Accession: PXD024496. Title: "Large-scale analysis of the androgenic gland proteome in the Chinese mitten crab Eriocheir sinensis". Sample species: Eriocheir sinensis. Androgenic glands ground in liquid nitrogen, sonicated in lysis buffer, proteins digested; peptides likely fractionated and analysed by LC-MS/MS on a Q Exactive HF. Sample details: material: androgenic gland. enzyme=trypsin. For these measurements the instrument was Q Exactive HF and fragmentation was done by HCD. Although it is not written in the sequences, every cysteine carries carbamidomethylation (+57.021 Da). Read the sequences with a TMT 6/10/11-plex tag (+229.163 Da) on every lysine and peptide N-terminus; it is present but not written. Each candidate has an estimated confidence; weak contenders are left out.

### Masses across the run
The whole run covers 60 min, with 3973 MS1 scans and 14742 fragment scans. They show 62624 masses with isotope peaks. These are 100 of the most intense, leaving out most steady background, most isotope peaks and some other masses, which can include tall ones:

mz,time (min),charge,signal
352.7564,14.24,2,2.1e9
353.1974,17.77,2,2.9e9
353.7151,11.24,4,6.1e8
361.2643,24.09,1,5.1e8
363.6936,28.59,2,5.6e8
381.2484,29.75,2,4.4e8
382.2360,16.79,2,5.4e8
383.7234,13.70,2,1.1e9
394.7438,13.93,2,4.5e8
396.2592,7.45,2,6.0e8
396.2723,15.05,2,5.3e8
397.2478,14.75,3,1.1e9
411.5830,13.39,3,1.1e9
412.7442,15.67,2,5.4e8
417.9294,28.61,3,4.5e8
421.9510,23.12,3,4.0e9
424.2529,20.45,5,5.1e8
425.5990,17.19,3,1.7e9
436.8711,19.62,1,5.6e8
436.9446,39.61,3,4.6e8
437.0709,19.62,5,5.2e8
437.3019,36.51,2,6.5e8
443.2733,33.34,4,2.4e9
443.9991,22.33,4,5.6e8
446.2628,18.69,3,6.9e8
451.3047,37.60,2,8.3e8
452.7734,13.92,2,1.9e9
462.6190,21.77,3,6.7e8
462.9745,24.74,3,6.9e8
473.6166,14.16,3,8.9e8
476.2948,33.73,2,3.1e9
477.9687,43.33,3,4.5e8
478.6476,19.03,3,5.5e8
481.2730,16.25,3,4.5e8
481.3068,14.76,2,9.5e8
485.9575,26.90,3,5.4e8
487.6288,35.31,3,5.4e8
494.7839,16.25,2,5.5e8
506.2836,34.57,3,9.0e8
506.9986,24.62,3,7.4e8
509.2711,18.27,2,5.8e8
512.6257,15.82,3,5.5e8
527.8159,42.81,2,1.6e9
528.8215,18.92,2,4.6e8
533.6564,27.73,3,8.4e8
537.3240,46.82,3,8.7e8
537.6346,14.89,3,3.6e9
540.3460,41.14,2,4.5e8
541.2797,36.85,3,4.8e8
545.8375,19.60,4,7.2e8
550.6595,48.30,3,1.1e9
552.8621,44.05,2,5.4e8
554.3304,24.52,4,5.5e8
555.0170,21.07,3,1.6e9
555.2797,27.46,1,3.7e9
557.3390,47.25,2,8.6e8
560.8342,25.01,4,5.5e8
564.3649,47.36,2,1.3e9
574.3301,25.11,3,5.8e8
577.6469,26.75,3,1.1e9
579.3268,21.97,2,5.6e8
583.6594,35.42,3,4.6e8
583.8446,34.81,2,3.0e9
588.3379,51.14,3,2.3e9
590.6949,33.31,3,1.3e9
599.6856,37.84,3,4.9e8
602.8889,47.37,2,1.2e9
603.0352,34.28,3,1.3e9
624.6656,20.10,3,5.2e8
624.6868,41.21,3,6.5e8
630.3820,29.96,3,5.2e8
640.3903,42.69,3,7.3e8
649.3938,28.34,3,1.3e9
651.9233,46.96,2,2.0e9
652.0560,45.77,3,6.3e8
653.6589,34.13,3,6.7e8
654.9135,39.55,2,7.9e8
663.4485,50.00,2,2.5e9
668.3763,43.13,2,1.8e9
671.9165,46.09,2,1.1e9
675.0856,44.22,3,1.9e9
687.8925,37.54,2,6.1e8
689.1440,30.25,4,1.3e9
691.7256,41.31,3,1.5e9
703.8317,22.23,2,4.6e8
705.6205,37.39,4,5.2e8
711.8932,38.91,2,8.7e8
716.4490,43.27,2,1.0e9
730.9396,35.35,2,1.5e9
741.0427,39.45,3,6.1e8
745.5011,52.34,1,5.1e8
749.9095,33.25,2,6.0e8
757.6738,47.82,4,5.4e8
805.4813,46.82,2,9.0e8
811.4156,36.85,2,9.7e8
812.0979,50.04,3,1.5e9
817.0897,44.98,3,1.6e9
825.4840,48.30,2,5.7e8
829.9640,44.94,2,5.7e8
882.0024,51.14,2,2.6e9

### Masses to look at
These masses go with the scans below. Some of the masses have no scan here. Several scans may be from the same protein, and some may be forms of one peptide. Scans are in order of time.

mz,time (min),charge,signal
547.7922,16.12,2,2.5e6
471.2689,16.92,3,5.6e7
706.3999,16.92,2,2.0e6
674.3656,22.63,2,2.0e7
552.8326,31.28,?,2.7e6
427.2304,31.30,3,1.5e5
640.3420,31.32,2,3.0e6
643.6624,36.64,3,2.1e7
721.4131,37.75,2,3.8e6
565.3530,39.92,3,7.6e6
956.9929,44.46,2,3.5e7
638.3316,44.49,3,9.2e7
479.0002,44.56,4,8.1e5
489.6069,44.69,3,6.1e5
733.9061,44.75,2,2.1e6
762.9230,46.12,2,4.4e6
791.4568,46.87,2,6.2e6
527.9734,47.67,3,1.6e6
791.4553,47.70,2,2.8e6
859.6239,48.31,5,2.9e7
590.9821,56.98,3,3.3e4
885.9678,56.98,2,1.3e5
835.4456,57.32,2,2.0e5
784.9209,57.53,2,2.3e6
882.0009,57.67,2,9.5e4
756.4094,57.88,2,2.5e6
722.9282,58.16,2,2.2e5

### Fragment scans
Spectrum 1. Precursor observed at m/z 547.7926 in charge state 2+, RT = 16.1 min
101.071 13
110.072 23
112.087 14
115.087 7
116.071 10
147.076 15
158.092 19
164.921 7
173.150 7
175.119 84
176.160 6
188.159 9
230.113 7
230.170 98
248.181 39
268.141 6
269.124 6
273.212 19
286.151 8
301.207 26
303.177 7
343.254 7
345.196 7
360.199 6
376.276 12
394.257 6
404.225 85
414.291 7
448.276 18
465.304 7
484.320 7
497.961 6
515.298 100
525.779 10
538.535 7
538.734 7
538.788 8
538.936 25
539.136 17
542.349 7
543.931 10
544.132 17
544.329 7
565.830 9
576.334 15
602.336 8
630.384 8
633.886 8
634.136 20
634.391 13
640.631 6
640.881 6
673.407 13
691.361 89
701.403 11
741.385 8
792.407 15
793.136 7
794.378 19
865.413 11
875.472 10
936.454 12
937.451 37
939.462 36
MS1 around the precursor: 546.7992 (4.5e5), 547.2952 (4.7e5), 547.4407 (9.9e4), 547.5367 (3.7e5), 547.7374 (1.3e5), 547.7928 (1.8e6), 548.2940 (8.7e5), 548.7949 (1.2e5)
Marked peaks: 175.119: y1 +R, 303.177: y2 +Q, 404.225: y3 +T, 794.378: y6 +FQD, 301.207: b1 +A, 448.276: b2 +F, 576.334: b3 +Q, 691.361: b4 +D, 792.407: b5 +T, 158.092: y1-NH3, 286.151: y2-NH3, 273.212: a1, 538.788: p-H2O++, 101.071: Imm-Q, 112.087: Imm-R-NH3, 230.170: cleaved tag
Hits:
  AFQDTQR (confidence 0.98)
From: Armadillo segment polarity protein (A0A6M8PX81, Eriocheir sinensis)

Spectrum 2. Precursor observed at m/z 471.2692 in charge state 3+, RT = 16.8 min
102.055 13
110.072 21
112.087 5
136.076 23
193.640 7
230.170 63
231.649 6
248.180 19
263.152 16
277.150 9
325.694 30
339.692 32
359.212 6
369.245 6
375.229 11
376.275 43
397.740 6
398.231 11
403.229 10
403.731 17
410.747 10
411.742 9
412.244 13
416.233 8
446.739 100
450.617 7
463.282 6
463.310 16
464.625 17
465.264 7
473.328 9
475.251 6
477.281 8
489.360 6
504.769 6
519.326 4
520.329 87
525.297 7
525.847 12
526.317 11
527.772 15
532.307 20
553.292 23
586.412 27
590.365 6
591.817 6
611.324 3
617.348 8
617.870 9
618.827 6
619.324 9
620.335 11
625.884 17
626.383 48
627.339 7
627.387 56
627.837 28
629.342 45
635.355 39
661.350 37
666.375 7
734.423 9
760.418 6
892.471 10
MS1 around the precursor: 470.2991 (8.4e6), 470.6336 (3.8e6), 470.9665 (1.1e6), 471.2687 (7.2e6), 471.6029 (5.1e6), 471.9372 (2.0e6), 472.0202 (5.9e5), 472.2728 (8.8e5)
Marked peaks: 376.275: y1 +K, 463.310: y2 +S, 520.329: y3 +G, 635.355: y4 +D, 734.423: y5 +V, 193.640: b1++ +R, 339.692: b3++ +YE, 892.471: b5 +VD, 446.739: b5++, 475.251: b6++ +G, 617.348: y4-H2O, 532.307: b2-NH3, 661.350: b3-NH3, 760.418: b4-NH3, 465.264: p-H2O+++, 102.055: Imm-E, 112.087: Imm-R-NH3, 136.076: Imm-Y, 230.170: cleaved tag
Hits:
  RYEVDGSK (confidence 0.99)
From: TEP1-F (D7NQT0, Eriocheir sinensis)

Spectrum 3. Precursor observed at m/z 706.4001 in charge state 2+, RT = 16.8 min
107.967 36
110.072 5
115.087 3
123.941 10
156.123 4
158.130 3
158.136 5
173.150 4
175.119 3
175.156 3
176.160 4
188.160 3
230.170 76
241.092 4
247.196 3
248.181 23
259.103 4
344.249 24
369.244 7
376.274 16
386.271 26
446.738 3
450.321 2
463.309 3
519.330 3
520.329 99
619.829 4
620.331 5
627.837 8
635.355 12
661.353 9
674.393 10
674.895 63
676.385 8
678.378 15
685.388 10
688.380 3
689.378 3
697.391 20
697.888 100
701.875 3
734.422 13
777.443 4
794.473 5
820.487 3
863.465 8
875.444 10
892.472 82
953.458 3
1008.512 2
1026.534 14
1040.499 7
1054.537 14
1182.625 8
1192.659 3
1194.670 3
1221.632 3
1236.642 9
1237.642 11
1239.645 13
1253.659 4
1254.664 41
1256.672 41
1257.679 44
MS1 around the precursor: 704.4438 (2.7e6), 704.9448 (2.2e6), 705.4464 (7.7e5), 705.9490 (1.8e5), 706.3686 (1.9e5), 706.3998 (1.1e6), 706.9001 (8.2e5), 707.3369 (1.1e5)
The same neutral mass as scan 2, in a different charge state and at about the same time. The peaks in common include scan 2's b5, b5++, y1, y2, y3, y4 and y5.
Marked peaks: 376.274: y1 +K, 463.309: y2 +S, 520.329: y3 +G, 635.355: y4 +D, 734.422: y5 +V, 863.465: y6 +E, 1026.534: y7 +Y, 386.271: b1 +R, 678.378: b3 +YE, 777.443: b4 +V, 892.472: b5 +D, 446.738: b5++, 1008.512: y7-H2O, 661.353: b3-NH3, 875.444: b5-NH3, 697.391: p-H2O++, 697.888: p-NH3++, 230.170: cleaved tag
Hits:
  RYEVDGSK (confidence 0.99)
From: TEP1-F (D7NQT0, Eriocheir sinensis)

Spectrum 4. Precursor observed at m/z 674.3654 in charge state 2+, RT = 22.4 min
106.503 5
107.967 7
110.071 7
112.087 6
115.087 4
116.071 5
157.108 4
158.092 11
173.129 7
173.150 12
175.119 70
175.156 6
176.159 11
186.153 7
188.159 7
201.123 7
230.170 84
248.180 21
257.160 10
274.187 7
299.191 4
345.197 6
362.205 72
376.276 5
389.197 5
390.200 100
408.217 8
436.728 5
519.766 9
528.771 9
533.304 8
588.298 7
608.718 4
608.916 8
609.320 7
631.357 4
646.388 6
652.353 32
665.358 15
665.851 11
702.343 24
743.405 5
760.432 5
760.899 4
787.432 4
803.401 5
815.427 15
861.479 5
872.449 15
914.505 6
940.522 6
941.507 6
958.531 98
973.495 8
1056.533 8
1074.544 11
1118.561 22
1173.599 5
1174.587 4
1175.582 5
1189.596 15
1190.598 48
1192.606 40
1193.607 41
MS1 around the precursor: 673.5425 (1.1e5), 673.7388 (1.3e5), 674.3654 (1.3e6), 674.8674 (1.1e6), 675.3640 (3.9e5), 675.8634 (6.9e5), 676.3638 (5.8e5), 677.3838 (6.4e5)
Marked peaks: 175.119: y1 +R, 274.187: y2 +V, 533.304: y5 +GTT, 646.388: y6 +L, 760.432: y7 +N, 861.479: y8 +T, 958.531: y9 +P, 390.200: b1 +C, 588.298: b3 +PT, 702.343: b4 +N, 815.427: b5 +L, 872.449: b6 +G, 973.495: b7 +T, 1074.544: b8 +T, 157.108: y1-H2O, 158.092: y1-NH3, 257.160: y2-NH3, 743.405: y7-NH3, 940.522: y9-H2O, 941.507: y9-NH3, 1056.533: b8-H2O, 362.205: a1, 787.432: a5, 665.358: p-H2O++, 665.851: p-NH3++, 173.129: internal TV-CO, 201.123: internal TV, 112.087: Imm-R-NH3, 230.170: cleaved tag
Hits:
  CPTNLGTTVR (confidence 0.99)
From: Arginine kinase (Q9NH48, Eriocheir sinensis)

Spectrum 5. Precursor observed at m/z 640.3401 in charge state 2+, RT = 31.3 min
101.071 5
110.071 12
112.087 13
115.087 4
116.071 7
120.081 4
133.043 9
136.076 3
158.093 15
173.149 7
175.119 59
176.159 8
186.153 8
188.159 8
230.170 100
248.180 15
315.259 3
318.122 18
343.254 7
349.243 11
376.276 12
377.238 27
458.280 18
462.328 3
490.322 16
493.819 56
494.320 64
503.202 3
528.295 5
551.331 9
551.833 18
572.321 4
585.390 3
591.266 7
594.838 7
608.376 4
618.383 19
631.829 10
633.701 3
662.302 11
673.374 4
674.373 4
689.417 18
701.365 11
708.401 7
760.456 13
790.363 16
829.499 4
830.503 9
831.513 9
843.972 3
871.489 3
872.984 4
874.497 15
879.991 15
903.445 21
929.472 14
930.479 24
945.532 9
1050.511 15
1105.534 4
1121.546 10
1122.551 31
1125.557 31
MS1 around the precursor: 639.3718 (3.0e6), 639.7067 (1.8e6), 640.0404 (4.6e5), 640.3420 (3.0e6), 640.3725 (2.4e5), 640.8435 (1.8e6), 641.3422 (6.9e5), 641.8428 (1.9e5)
Marked peaks: 175.119: y1 +R, 591.266: y5, 662.302: y6 +A, 790.363: y7 +Q, 903.445: y8 +L, 377.238: b1 +F, 490.322: b2 +L, 618.383: b3 +Q, 689.417: b4 +A, 760.456: b5 +A, 874.497: b6 +N, 945.532: b7 +A, 158.093: y1-NH3, 318.122: y2-NH3, 503.202: y4-NH3, 349.243: a1, 462.328: a2, 631.829: p-NH3++, 101.071: Imm-Q, 112.087: Imm-R-NH3, 120.081: Imm-F, 133.043: Imm-C(cam), 230.170: cleaved tag
Hits:
  FLQAANACR (confidence 0.99)
From: Arginine kinase (Q9NH48, Eriocheir sinensis)

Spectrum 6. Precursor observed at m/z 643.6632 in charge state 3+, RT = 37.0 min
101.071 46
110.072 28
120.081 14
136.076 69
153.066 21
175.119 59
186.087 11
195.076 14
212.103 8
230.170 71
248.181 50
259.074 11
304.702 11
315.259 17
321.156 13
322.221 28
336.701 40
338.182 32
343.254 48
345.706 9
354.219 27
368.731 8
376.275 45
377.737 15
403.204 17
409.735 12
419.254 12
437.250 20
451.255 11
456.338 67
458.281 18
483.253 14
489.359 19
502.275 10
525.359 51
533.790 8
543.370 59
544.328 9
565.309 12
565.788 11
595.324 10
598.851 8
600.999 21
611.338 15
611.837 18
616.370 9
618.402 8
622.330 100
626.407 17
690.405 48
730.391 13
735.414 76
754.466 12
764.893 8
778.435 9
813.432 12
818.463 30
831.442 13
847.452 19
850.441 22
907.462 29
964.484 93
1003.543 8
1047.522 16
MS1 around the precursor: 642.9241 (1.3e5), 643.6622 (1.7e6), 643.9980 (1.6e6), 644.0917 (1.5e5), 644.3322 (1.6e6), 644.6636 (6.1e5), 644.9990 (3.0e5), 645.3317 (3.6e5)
Marked peaks: 175.119: y1 +R, 338.182: y2 +Y, 437.250: y3 +V, 565.309: y4 +Q, 622.330: y5 +G, 735.414: y6 +L, 850.441: y7 +D, 907.462: y8 +G, 964.484: y9 +G, 343.254: b1 +I, 456.338: b2 +I, 543.370: b3 +S, 690.405: b4 +M(ox), 818.463: b5 +Q, 321.156: y2-NH3, 1047.522: y10-CH4SO, 525.359: b3-H2O, 626.407: b4-CH4SO, 754.466: b5-CH4SO, 315.259: a1, 186.087: internal GQ, 101.071: Imm-Q, 136.076: Imm-Y, 230.170: cleaved tag
Hits:
  IISM(ox)QM(ox)GGDLGQVYR (confidence 0.99)
From: Arginine kinase (Q9NH48, Eriocheir sinensis)

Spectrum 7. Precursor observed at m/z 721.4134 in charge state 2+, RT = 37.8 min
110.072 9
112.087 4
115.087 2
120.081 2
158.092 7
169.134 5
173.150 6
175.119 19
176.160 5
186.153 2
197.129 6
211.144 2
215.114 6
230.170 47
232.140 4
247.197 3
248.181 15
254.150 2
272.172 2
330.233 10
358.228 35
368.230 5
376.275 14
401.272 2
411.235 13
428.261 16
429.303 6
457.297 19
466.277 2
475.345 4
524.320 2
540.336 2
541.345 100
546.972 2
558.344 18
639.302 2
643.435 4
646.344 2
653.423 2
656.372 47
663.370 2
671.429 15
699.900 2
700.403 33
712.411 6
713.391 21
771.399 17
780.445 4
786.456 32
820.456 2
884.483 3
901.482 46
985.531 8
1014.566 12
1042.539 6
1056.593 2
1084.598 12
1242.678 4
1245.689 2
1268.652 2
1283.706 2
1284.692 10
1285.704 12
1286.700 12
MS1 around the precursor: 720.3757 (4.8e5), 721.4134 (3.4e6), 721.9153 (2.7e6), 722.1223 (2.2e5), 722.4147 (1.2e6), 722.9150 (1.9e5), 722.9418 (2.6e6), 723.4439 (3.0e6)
Marked peaks: 175.119: y1 +R, 232.140: y2 +G, 428.261: y4 +PV, 541.345: y5 +L, 656.372: y6 +D, 771.399: y7 +N(deam), 884.483: y8 +I, 985.531: y9 +T, 1084.598: y10 +V, 358.228: b1 +Q, 457.297: b2 +V, 558.344: b3 +T, 671.429: b4 +I, 786.456: b5 +N(deam), 901.482: b6 +D, 1014.566: b7 +L, 158.092: y1-NH3, 215.114: y2-NH3, 411.235: y4-NH3, 524.320: y5-NH3, 540.336: b3-H2O, 653.423: b4-H2O, 330.233: a1, 429.303: a2, 643.435: a4, 712.411: p-H2O++, 169.134: internal PV-CO, 197.129: internal PV, 211.144: internal LP, 254.150: internal PVG, 112.087: Imm-R-NH3, 230.170: cleaved tag
Hits:
  QVTIN(deam)DLPVGR (confidence 0.99)
From: thioredoxin-dependent peroxiredoxin (Prx, A0A7G3S0M2, Eriocheir sinensis)

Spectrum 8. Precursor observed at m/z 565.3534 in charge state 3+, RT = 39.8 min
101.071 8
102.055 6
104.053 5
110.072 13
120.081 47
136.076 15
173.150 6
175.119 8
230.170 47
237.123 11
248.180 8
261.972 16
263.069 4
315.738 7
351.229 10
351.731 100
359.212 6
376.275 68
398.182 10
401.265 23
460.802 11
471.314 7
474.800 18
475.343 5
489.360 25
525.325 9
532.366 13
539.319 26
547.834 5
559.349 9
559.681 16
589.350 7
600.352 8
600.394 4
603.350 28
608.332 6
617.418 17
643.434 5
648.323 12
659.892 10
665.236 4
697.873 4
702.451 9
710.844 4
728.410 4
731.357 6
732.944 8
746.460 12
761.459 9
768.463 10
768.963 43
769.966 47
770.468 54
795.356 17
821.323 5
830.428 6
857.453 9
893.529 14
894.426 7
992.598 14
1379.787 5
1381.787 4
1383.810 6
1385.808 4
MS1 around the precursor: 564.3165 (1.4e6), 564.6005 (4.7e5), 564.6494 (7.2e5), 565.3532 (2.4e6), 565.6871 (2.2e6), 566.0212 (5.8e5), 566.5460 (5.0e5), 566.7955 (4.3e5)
Marked peaks: 376.275: y1 +K, 489.360: y2 +L, 617.418: y3 +Q, 746.460: y4 +E, 893.529: y5 +F, 992.598: y6 +V, 702.451: b2 +KD, 351.731: b2++, 401.265: b3++ +V, 474.800: b4++ +F, 539.319: b5++ +E, 603.350: b6++ +Q, 659.892: b7++ +L, 600.394: y3-NH3, 559.349: p-H2O+++, 559.681: p-NH3+++, 101.071: Imm-Q, 102.055: Imm-E, 120.081: Imm-F, 230.170: cleaved tag
Hits:
  KDVFEQLK (confidence 0.99)
From: Arginine kinase (Q9NH48, Eriocheir sinensis)

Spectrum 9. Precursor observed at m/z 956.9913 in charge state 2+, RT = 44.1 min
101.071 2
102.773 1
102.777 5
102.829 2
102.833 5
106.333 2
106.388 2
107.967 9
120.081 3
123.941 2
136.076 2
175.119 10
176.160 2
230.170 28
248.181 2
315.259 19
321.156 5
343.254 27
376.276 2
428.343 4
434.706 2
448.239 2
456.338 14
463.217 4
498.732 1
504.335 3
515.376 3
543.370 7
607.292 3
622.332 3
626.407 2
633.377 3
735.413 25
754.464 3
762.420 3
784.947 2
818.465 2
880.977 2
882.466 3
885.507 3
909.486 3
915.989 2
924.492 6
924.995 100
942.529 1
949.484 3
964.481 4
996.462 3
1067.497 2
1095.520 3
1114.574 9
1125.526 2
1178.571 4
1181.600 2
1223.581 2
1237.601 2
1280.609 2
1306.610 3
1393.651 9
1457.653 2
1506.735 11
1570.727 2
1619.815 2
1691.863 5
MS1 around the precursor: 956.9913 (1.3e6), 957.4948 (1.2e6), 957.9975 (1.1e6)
Against scan 6, this peptide measures about 16.00 Da lighter. Recurring here: scan 6's b1, b2, b3, b5, y1, y5, y6 and y9.
Marked peaks: 175.119: y1 +R, 622.332: y5, 735.413: y6 +L, 964.481: y9 +GGD, 1095.520: y10 +M, 1223.581: y11 +Q, 1457.653: y13 +SM(ox), 1570.727: y14 +I, 343.254: b1 +I, 456.338: b2 +I, 543.370: b3 +S, 818.465: b5 +M(ox)Q, 1178.571: b9, 321.156: y2-NH3, 1306.610: y12-CH4SO, 1393.651: y13-CH4SO, 1506.735: y14-CH4SO, 626.407: b4-CH4SO, 754.464: b5-CH4SO, 885.507: b6-CH4SO, 942.529: b7-CH4SO, 1114.574: b9-CH4SO, 315.259: a1, 428.343: a2, 515.376: a3, 924.995: p-CH4SO++, 101.071: Imm-Q, 136.076: Imm-Y, 230.170: cleaved tag
Hits:
  IISM(ox)QMGGDLGQVYR (confidence 0.99)
From: Arginine kinase (Q9NH48, Eriocheir sinensis)

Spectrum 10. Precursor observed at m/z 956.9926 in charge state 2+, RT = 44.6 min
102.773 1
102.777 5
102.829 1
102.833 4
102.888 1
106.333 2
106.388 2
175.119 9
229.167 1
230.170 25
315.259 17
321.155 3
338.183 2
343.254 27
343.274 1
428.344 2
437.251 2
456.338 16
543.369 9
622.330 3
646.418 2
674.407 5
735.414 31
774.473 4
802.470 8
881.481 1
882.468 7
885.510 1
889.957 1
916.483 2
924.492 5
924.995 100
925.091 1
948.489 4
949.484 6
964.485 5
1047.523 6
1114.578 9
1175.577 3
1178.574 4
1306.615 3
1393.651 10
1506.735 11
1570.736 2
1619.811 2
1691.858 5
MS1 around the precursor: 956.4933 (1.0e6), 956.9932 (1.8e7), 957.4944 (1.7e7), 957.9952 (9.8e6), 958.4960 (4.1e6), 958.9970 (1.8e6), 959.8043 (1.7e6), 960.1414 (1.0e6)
Same precursor as scan 9. A modification may sit on another residue here, which would move the fragments between the two sites. Recurring here: scan 9's b2, b3, b9, y1, y5, y6, y9 and y14.
Marked peaks: 175.119: y1 +R, 338.183: y2 +Y, 437.251: y3 +V, 622.330: y5 +GQ, 735.414: y6 +L, 964.485: y9 +GGD, 1570.736: y14, 343.254: b1 +I, 456.338: b2 +I, 543.369: b3 +S, 674.407: b4 +M, 802.470: b5 +Q, 1178.574: b9, 321.155: y2-NH3, 1047.523: y10-CH4SO, 1175.577: y11-CH4SO, 1306.615: y12-CH4SO, 1393.651: y13-CH4SO, 1506.735: y14-CH4SO, 885.510: b6-CH4SO, 1114.578: b9-CH4SO, 315.259: a1, 428.344: a2, 646.418: a4, 774.473: a5, 924.995: p-CH4SO++, 948.489: p-NH3++, 230.170: cleaved tag
Hits:
  IISMQM(ox)GGDLGQVYR (confidence 0.99)
From: Arginine kinase (Q9NH48, Eriocheir sinensis)

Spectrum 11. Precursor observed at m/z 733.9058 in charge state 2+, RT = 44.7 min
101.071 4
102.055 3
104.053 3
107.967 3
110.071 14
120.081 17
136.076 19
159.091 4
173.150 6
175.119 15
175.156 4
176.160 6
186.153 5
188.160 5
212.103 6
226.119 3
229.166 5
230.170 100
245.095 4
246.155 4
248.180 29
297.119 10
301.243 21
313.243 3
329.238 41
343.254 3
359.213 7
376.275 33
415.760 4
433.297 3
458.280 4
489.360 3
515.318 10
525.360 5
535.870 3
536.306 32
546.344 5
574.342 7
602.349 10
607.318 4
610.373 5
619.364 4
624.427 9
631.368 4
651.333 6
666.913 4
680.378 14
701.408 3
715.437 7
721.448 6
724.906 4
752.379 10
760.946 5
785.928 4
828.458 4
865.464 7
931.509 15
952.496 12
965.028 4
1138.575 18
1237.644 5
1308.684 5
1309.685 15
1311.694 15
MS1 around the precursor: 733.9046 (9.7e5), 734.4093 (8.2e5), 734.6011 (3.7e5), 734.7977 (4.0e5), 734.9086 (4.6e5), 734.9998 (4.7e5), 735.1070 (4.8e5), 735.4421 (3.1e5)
Marked peaks: 376.275: y1 +K, 536.306: y2 +C, 651.333: y3 +N(deam), 752.379: y4 +T, 865.464: y5 +L, 952.496: y6 +S, 1138.575: y7 +W, 329.238: b1 +V, 515.318: b2 +W, 602.349: b3 +S, 715.437: b4 +L, 931.509: b6 +TN(deam), 301.243: a1, 724.906: p-H2O++, 159.091: Imm-W, 230.170: cleaved tag
Hits:
  VWSLTN(deam)CK (confidence 0.99)
From: Small ribosomal subunit protein RACK1 (A0A0N9EIN2, Eriocheir sinensis)

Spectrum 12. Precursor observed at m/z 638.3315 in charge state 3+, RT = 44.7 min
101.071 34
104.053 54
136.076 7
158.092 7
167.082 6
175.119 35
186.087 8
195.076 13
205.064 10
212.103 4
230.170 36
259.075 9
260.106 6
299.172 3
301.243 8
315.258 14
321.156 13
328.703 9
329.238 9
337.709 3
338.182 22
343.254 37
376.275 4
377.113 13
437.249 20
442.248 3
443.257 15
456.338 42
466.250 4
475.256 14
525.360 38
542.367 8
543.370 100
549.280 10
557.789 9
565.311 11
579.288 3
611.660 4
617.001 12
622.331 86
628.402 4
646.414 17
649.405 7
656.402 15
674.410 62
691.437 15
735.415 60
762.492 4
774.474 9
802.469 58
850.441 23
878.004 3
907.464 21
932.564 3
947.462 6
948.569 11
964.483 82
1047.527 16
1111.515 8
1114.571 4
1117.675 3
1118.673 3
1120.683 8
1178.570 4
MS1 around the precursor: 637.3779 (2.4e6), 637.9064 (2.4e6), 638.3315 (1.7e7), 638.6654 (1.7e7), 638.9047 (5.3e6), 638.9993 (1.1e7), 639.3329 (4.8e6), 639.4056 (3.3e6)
The same neutral mass as scan 10, at another charge and at about the same time. The peaks in common include that scan's b5, b9, y1, y2, y3, y5, y6 and y9.
Marked peaks: 175.119: y1 +R, 338.182: y2 +Y, 437.249: y3 +V, 565.311: y4 +Q, 622.331: y5 +G, 735.415: y6 +L, 850.441: y7 +D, 907.464: y8 +G, 964.483: y9 +G, 1111.515: y10 +M(ox), 343.254: b1 +I, 456.338: b2 +I, 543.370: b3 +S, 674.410: b4 +M, 802.469: b5 +Q, 1178.570: b9, 158.092: y1-NH3, 321.156: y2-NH3, 947.462: y9-NH3, 1047.527: y10-CH4SO, 525.360: b3-H2O, 656.402: b4-H2O, 1114.571: b9-CH4SO, 315.258: a1, 646.414: a4, 774.474: a5, 617.001: p-CH4SO+++, 186.087: internal GQ, 205.064: internal M(ox)G, 260.106: internal MQ, 299.172: internal LGQ, 377.113: internal M(ox)GGD, 101.071: Imm-Q, 104.053: Imm-M, 136.076: Imm-Y, 230.170: cleaved tag
Hits:
  IISMQM(ox)GGDLGQVYR (confidence 0.99)
From: Arginine kinase (Q9NH48, Eriocheir sinensis)

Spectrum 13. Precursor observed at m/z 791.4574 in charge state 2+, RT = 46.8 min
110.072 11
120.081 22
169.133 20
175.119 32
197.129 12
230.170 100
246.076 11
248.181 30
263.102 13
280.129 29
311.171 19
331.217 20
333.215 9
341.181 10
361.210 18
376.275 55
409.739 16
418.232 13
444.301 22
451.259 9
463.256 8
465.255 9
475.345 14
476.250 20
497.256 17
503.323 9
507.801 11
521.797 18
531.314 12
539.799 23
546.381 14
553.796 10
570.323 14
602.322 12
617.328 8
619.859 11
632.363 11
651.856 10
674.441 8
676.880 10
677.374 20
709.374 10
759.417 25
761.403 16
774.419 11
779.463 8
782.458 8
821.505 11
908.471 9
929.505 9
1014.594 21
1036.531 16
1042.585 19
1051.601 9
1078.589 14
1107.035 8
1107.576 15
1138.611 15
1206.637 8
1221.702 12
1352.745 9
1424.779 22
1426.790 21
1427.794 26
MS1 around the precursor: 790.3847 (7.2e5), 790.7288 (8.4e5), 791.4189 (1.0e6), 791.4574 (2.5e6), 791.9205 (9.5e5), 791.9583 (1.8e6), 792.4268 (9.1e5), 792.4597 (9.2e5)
Marked peaks: 376.275: y1 +K, 475.345: y2 +V, 546.381: y3 +A, 674.441: y4 +Q, 821.505: y5 +F, 1051.601: y7 +TE, 1221.702: y9 +GL, 361.210: b1 +M, 418.232: b2 +G, 531.314: b3 +L, 632.363: b4 +T, 761.403: b5 +E, 908.471: b6 +F, 1036.531: b7 +Q, 1107.576: b8 +A, 1206.637: b9 +V, 333.215: a1, 503.323: a3, 782.458: p-H2O++, 120.081: Imm-F, 230.170: cleaved tag
Hits:
  MGLTEFQAVK (confidence 0.99)
From: Arginine kinase (Q9NH48, Eriocheir sinensis)

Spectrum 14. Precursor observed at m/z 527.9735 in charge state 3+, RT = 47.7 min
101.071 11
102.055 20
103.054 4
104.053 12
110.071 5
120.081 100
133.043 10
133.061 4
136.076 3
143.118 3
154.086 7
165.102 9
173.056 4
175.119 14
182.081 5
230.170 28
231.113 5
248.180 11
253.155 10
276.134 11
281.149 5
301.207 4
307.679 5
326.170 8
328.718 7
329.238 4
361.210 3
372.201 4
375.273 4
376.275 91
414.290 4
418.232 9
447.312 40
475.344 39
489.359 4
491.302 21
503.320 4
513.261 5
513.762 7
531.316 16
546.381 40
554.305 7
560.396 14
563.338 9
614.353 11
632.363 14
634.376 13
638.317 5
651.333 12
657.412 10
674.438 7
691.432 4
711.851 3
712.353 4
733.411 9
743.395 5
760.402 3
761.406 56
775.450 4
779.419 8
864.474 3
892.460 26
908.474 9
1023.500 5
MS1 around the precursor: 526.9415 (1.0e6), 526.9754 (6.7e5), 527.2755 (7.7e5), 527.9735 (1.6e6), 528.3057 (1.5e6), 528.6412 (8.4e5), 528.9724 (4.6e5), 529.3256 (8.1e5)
Same neutral mass as scan 13, in a different charge state. Recurring here: scan 13's b3, b4, b5, b6, y1, y2, y3 and y4.
Marked peaks: 376.275: y1 +K, 475.344: y2 +V, 546.381: y3 +A, 674.438: y4 +Q, 361.210: b1 +M, 418.232: b2 +G, 531.316: b3 +L, 632.363: b4 +T, 761.406: b5 +E, 908.474: b6 +F, 657.412: y4-NH3, 614.353: b4-H2O, 743.395: b5-H2O, 503.320: a3, 733.411: a5, 276.134: internal FQ, 101.071: Imm-Q, 102.055: Imm-E, 104.053: Imm-M, 120.081: Imm-F, 230.170: cleaved tag
Hits:
  MGLTEFQAVK (confidence 0.99)
From: Arginine kinase (Q9NH48, Eriocheir sinensis)

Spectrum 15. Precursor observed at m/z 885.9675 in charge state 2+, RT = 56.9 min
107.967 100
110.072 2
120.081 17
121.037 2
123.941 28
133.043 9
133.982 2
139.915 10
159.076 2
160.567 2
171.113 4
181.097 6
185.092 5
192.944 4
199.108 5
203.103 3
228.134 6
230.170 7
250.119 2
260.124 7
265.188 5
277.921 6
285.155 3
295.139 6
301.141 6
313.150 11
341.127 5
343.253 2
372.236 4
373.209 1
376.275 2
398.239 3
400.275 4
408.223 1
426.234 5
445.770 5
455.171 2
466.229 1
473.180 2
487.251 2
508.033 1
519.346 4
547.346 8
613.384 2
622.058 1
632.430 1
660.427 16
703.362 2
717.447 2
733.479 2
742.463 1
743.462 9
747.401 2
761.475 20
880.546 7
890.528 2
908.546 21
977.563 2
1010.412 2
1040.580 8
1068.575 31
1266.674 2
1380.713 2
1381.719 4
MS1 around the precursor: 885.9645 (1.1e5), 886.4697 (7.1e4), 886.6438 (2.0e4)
Marked peaks: 703.362: y7, 343.253: b1 +L, 400.275: b2 +G, 547.346: b3 +F, 660.427: b4 +L, 761.475: b5 +T, 908.546: b6 +F, 1068.575: b7 +C, 1266.674: b9 +PT, 1380.713: b10 +N, 203.103: y2-H2O, 260.124: y3-H2O, 373.209: y4-H2O, 487.251: y5-H2O, 743.462: b5-H2O, 890.528: b6-H2O, 519.346: a3, 632.430: a4, 733.479: a5, 880.546: a6, 1040.580: a7, 285.155: internal NLG, 295.139: internal PTN-H2O, 313.150: internal PTN, 426.234: internal PTNL, 473.180: internal CPTN, 120.081: Imm-F, 133.043: Imm-C(cam), 230.170: cleaved tag, 1381.719: b10 isotope
Hits:
  LGFLTFCPTNLGTT (confidence 0.99)
From: Arginine kinase (Q9NH48, Eriocheir sinensis)

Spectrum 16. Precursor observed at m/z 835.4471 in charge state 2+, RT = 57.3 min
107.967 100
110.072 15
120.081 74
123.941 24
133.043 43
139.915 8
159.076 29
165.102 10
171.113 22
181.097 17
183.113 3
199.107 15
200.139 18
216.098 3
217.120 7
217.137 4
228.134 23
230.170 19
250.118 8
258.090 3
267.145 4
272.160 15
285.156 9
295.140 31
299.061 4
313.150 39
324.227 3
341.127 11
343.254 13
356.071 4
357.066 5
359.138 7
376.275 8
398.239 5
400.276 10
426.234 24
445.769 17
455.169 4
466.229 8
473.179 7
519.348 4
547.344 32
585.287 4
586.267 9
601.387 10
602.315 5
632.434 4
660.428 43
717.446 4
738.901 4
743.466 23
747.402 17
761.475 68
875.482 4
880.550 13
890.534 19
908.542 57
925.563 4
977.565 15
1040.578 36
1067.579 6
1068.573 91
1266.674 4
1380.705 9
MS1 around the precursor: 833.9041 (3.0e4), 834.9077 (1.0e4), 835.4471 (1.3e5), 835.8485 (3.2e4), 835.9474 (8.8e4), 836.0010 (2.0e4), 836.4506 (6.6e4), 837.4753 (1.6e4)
Compared with scan 15, the neutral mass is about 101.04 Da lighter. Shared peaks include that scan's b2, b3, b4, b5, b6, b7, b9 and b10. Shifted by that mass: scan 15's y7 to 602.315 (y6 here).
Marked peaks: 602.315: y6, 343.254: b1 +L, 400.276: b2 +G, 547.344: b3 +F, 660.428: b4 +L, 761.475: b5 +T, 908.542: b6 +F, 1068.573: b7 +C, 1266.674: b9 +PT, 1380.705: b10 +N, 159.076: y2-H2O, 272.160: y3-H2O, 585.287: y6-NH3, 743.466: b5-H2O, 890.534: b6-H2O, 519.348: a3, 632.434: a4, 880.550: a6, 1040.578: a7, 171.113: internal LG, 181.097: internal PT-H2O, 199.107: internal PT, 200.139: internal NL-CO, 216.098: internal TN, 228.134: internal NL, 258.090: internal CP, 285.156: internal NLG, 295.140: internal PTN-H2O, 313.150: internal PTN, 341.127: internal CPT-H2O, 359.138: internal CPT, 426.234: internal PTNL, 473.179: internal CPTN, 120.081: Imm-F, 133.043: Imm-C(cam), 230.170: cleaved tag
Hits:
  LGFLTFCPTNLGT (confidence 0.99)
From: Arginine kinase (Q9NH48, Eriocheir sinensis)

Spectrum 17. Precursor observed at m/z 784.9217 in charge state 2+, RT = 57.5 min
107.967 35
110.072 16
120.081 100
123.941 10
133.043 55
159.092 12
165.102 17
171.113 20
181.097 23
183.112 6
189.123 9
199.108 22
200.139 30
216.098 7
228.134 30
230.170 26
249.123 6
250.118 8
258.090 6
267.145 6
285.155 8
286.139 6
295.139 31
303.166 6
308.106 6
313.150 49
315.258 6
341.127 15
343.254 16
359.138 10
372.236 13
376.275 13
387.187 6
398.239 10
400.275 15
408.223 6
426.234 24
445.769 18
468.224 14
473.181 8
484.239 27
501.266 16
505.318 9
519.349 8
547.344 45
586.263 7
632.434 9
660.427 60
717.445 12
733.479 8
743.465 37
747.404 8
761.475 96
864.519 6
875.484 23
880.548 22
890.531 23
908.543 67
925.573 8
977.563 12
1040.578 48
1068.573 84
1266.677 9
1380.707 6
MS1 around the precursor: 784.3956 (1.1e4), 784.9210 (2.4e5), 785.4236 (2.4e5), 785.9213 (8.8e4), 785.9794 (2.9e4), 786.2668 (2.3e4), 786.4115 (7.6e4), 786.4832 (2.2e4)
Relative to scan 16, this peptide measures about 101.05 Da lighter. Recurring here: scan 16's b2, b3, b4, b5, b6, b7, b9 and b10. Shifted by that mass: that scan's y6 to 501.266 (y5 here).
Marked peaks: 189.123: y2 +LG, 303.166: y3 +N, 501.266: y5 +PT, 343.254: b1 +L, 400.275: b2 +G, 547.344: b3 +F, 660.427: b4 +L, 761.475: b5 +T, 908.543: b6 +F, 1068.573: b7 +C, 1266.677: b9 +PT, 1380.707: b10 +N, 171.113: y2-H2O, 285.155: y3-H2O, 286.139: y3-NH3, 387.187: y4-NH3, 484.239: y5-NH3, 743.465: b5-H2O, 890.531: b6-H2O, 315.258: a1, 519.349: a3, 632.434: a4, 733.479: a5, 880.548: a6, 1040.578: a7, 181.097: internal PT-H2O, 199.108: internal PT, 200.139: internal NL-CO, 216.098: internal TN, 228.134: internal NL, 249.123: internal TF, 258.090: internal CP, 295.139: internal PTN-H2O, 308.106: internal FC, 313.150: internal PTN, 341.127: internal CPT-H2O, 359.138: internal CPT, 426.234: internal PTNL, 473.181: internal CPTN, 120.081: Imm-F, 133.043: Imm-C(cam), 230.170: cleaved tag
Hits:
  LGFLTFCPTNLG (confidence 0.99)
From: Arginine kinase (Q9NH48, Eriocheir sinensis)

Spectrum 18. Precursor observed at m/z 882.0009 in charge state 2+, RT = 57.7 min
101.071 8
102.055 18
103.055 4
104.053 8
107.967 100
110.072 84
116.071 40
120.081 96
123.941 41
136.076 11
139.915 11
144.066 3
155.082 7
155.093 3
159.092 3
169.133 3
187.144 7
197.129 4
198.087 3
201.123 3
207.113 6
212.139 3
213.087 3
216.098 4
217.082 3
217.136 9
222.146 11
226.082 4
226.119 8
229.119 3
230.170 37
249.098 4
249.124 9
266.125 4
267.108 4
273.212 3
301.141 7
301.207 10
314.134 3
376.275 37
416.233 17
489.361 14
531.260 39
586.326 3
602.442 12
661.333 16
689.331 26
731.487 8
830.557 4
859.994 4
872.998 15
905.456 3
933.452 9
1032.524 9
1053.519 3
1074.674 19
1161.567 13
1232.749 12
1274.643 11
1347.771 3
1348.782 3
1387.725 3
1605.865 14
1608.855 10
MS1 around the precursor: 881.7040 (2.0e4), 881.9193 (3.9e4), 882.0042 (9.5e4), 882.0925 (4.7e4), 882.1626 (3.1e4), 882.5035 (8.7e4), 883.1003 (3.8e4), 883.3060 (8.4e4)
Marked peaks: 376.275: y1 +K, 489.361: y2 +I, 602.442: y3 +L, 731.487: y4 +E, 1032.524: b7, 1161.567: b8 +E, 1274.643: b9 +L, 1387.725: b10 +I, 872.998: p-H2O++, 101.071: Imm-Q, 102.055: Imm-E, 104.053: Imm-M, 230.170: cleaved tag
Hits:
  EM(ox)QDGILELIK (confidence 0.90)
From: Arginine kinase (Q9NH48, Eriocheir sinensis)

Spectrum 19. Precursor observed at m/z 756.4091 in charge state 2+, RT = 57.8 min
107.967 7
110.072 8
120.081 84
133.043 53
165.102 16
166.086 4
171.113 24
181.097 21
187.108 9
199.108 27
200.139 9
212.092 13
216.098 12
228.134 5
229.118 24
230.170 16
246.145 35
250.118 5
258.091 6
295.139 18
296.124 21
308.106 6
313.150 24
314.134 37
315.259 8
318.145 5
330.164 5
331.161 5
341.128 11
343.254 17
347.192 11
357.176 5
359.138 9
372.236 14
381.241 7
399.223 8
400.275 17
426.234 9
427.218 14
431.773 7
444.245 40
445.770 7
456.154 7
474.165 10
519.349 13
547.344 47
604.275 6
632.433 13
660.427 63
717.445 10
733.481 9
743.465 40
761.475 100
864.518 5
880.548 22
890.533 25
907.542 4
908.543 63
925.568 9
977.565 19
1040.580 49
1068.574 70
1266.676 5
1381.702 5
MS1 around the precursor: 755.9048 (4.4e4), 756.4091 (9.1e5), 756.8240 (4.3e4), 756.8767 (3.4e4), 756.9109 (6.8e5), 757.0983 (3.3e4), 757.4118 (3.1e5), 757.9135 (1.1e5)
Relative to scan 17, the neutral mass is about 57.03 Da lighter. The peaks in common include that scan's b1, b2, b3, b4, b5, b6, b7 and b9. Moved by the same mass: that scan's y3 to 246.145 (y2 here), y5 to 444.245 (y4 here).
Marked peaks: 246.145: y2 +NL, 347.192: y3 +T, 444.245: y4 +P, 604.275: y5 +C, 343.254: b1 +L, 400.275: b2 +G, 547.344: b3 +F, 660.427: b4 +L, 761.475: b5 +T, 908.543: b6 +F, 1068.574: b7 +C, 1266.676: b9 +PT, 228.134: y2-H2O, 229.118: y2-NH3, 330.164: y3-NH3, 426.234: y4-H2O, 427.218: y4-NH3, 743.465: b5-H2O, 890.533: b6-H2O, 315.259: a1, 519.349: a3, 632.433: a4, 733.481: a5, 880.548: a6, 1040.580: a7, 171.113: internal PT-CO, 181.097: internal PT-H2O, 199.108: internal PT, 216.098: internal TN, 258.091: internal CP, 295.139: internal PTN-H2O, 308.106: internal FC, 313.150: internal PTN, 341.128: internal CPT-H2O, 359.138: internal CPT, 120.081: Imm-F, 133.043: Imm-C(cam), 230.170: cleaved tag
Hits:
  LGFLTFCPTNL (confidence 0.99)
From: Arginine kinase (Q9NH48, Eriocheir sinensis)

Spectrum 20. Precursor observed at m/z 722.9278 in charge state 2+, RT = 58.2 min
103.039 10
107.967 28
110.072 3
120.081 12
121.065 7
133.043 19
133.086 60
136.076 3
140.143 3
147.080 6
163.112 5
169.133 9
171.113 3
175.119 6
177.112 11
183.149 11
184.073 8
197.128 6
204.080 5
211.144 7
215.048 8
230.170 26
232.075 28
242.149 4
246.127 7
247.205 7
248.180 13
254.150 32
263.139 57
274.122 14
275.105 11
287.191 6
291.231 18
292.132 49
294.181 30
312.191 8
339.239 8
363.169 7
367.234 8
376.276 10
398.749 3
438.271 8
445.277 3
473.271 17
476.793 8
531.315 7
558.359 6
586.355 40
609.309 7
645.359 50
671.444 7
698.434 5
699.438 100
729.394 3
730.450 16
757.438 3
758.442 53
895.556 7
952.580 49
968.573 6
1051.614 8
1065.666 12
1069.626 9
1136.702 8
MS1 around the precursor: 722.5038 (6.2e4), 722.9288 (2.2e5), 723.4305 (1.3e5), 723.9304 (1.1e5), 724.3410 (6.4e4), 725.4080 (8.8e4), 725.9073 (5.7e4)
Marked peaks: 263.139: y2 +PF, 287.191: b1 +G, 531.315: b3 +ML, 645.359: b4 +N, 758.442: b5 +I, 968.573: b7 +PI, 1069.626: b8 +T, 1051.614: b8-H2O, 730.450: a5, 294.181: internal PIT-H2O, 312.191: internal PIT, 438.271: internal LNIP, 120.081: Imm-F, 230.170: cleaved tag
Hits:
  GMLNIPITLPF (confidence 0.99)
From: TEP1-F (D7NQT0, Eriocheir sinensis)

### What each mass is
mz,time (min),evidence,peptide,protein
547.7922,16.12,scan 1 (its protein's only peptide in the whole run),AFQDTQR,Armadillo segment polarity protein (A0A6M8PX81) (rests on one peptide)
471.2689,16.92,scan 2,RYEVDGSK,TEP1-F (D7NQT0)
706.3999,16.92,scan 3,RYEVDGSK,TEP1-F (D7NQT0)
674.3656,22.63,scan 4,CPTNLGTTVR,Arginine kinase (Q9NH48)
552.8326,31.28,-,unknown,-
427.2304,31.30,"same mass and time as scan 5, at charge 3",FLQAANACR,Arginine kinase (Q9NH48)
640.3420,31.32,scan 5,FLQAANACR,Arginine kinase (Q9NH48)
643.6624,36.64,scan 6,IISM(ox)QM(ox)GGDLGQVYR,Arginine kinase (Q9NH48)
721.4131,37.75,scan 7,QVTIN(deam)DLPVGR,Prx
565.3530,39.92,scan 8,KDVFEQLK,Arginine kinase (Q9NH48)
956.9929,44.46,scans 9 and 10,IISM(ox)QMGGDLGQVYR,Arginine kinase (Q9NH48)
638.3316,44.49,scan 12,IISMQM(ox)GGDLGQVYR,Arginine kinase (Q9NH48)
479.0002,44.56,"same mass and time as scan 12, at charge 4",IISMQM(ox)GGDLGQVYR,Arginine kinase (Q9NH48)
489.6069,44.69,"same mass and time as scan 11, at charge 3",VWSLTN(deam)CK,Small ribosomal subunit protein RACK1 (A0A0N9EIN2)
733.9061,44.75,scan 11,VWSLTN(deam)CK,Small ribosomal subunit protein RACK1 (A0A0N9EIN2)
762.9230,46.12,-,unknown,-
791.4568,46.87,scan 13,MGLTEFQAVK,Arginine kinase (Q9NH48)
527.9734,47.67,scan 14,MGLTEFQAVK,Arginine kinase (Q9NH48)
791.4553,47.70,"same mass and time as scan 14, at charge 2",MGLTEFQAVK,Arginine kinase (Q9NH48)
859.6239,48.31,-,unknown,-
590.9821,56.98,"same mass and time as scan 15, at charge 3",LGFLTFCPTNLGTT,Arginine kinase (Q9NH48)
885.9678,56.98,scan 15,LGFLTFCPTNLGTT,Arginine kinase (Q9NH48)
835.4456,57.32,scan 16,LGFLTFCPTNLGT,Arginine kinase (Q9NH48)
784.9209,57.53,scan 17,LGFLTFCPTNLG,Arginine kinase (Q9NH48)
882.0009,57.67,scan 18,EM(ox)QDGILELIK,Arginine kinase (Q9NH48)
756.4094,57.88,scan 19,LGFLTFCPTNL,Arginine kinase (Q9NH48)
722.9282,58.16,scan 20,GMLNIPITLPF,TEP1-F (D7NQT0)

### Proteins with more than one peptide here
- Scans 2, 3 and 20: 2 peptides of TEP1-F (D7NQT0, Eriocheir sinensis). These scans cover residues 527-537 and 1405-1412 of its 1457 residues.
- Scans 4, 5, 6, 8, 9, 10, 12, 13, 14, 15, 16, 17, 18 and 19: 10 peptides of Arginine kinase (Q9NH48, Eriocheir sinensis). These scans cover residues 33-40, 194-202, 230-244, 265-280 and 331-351 of its 357 residues.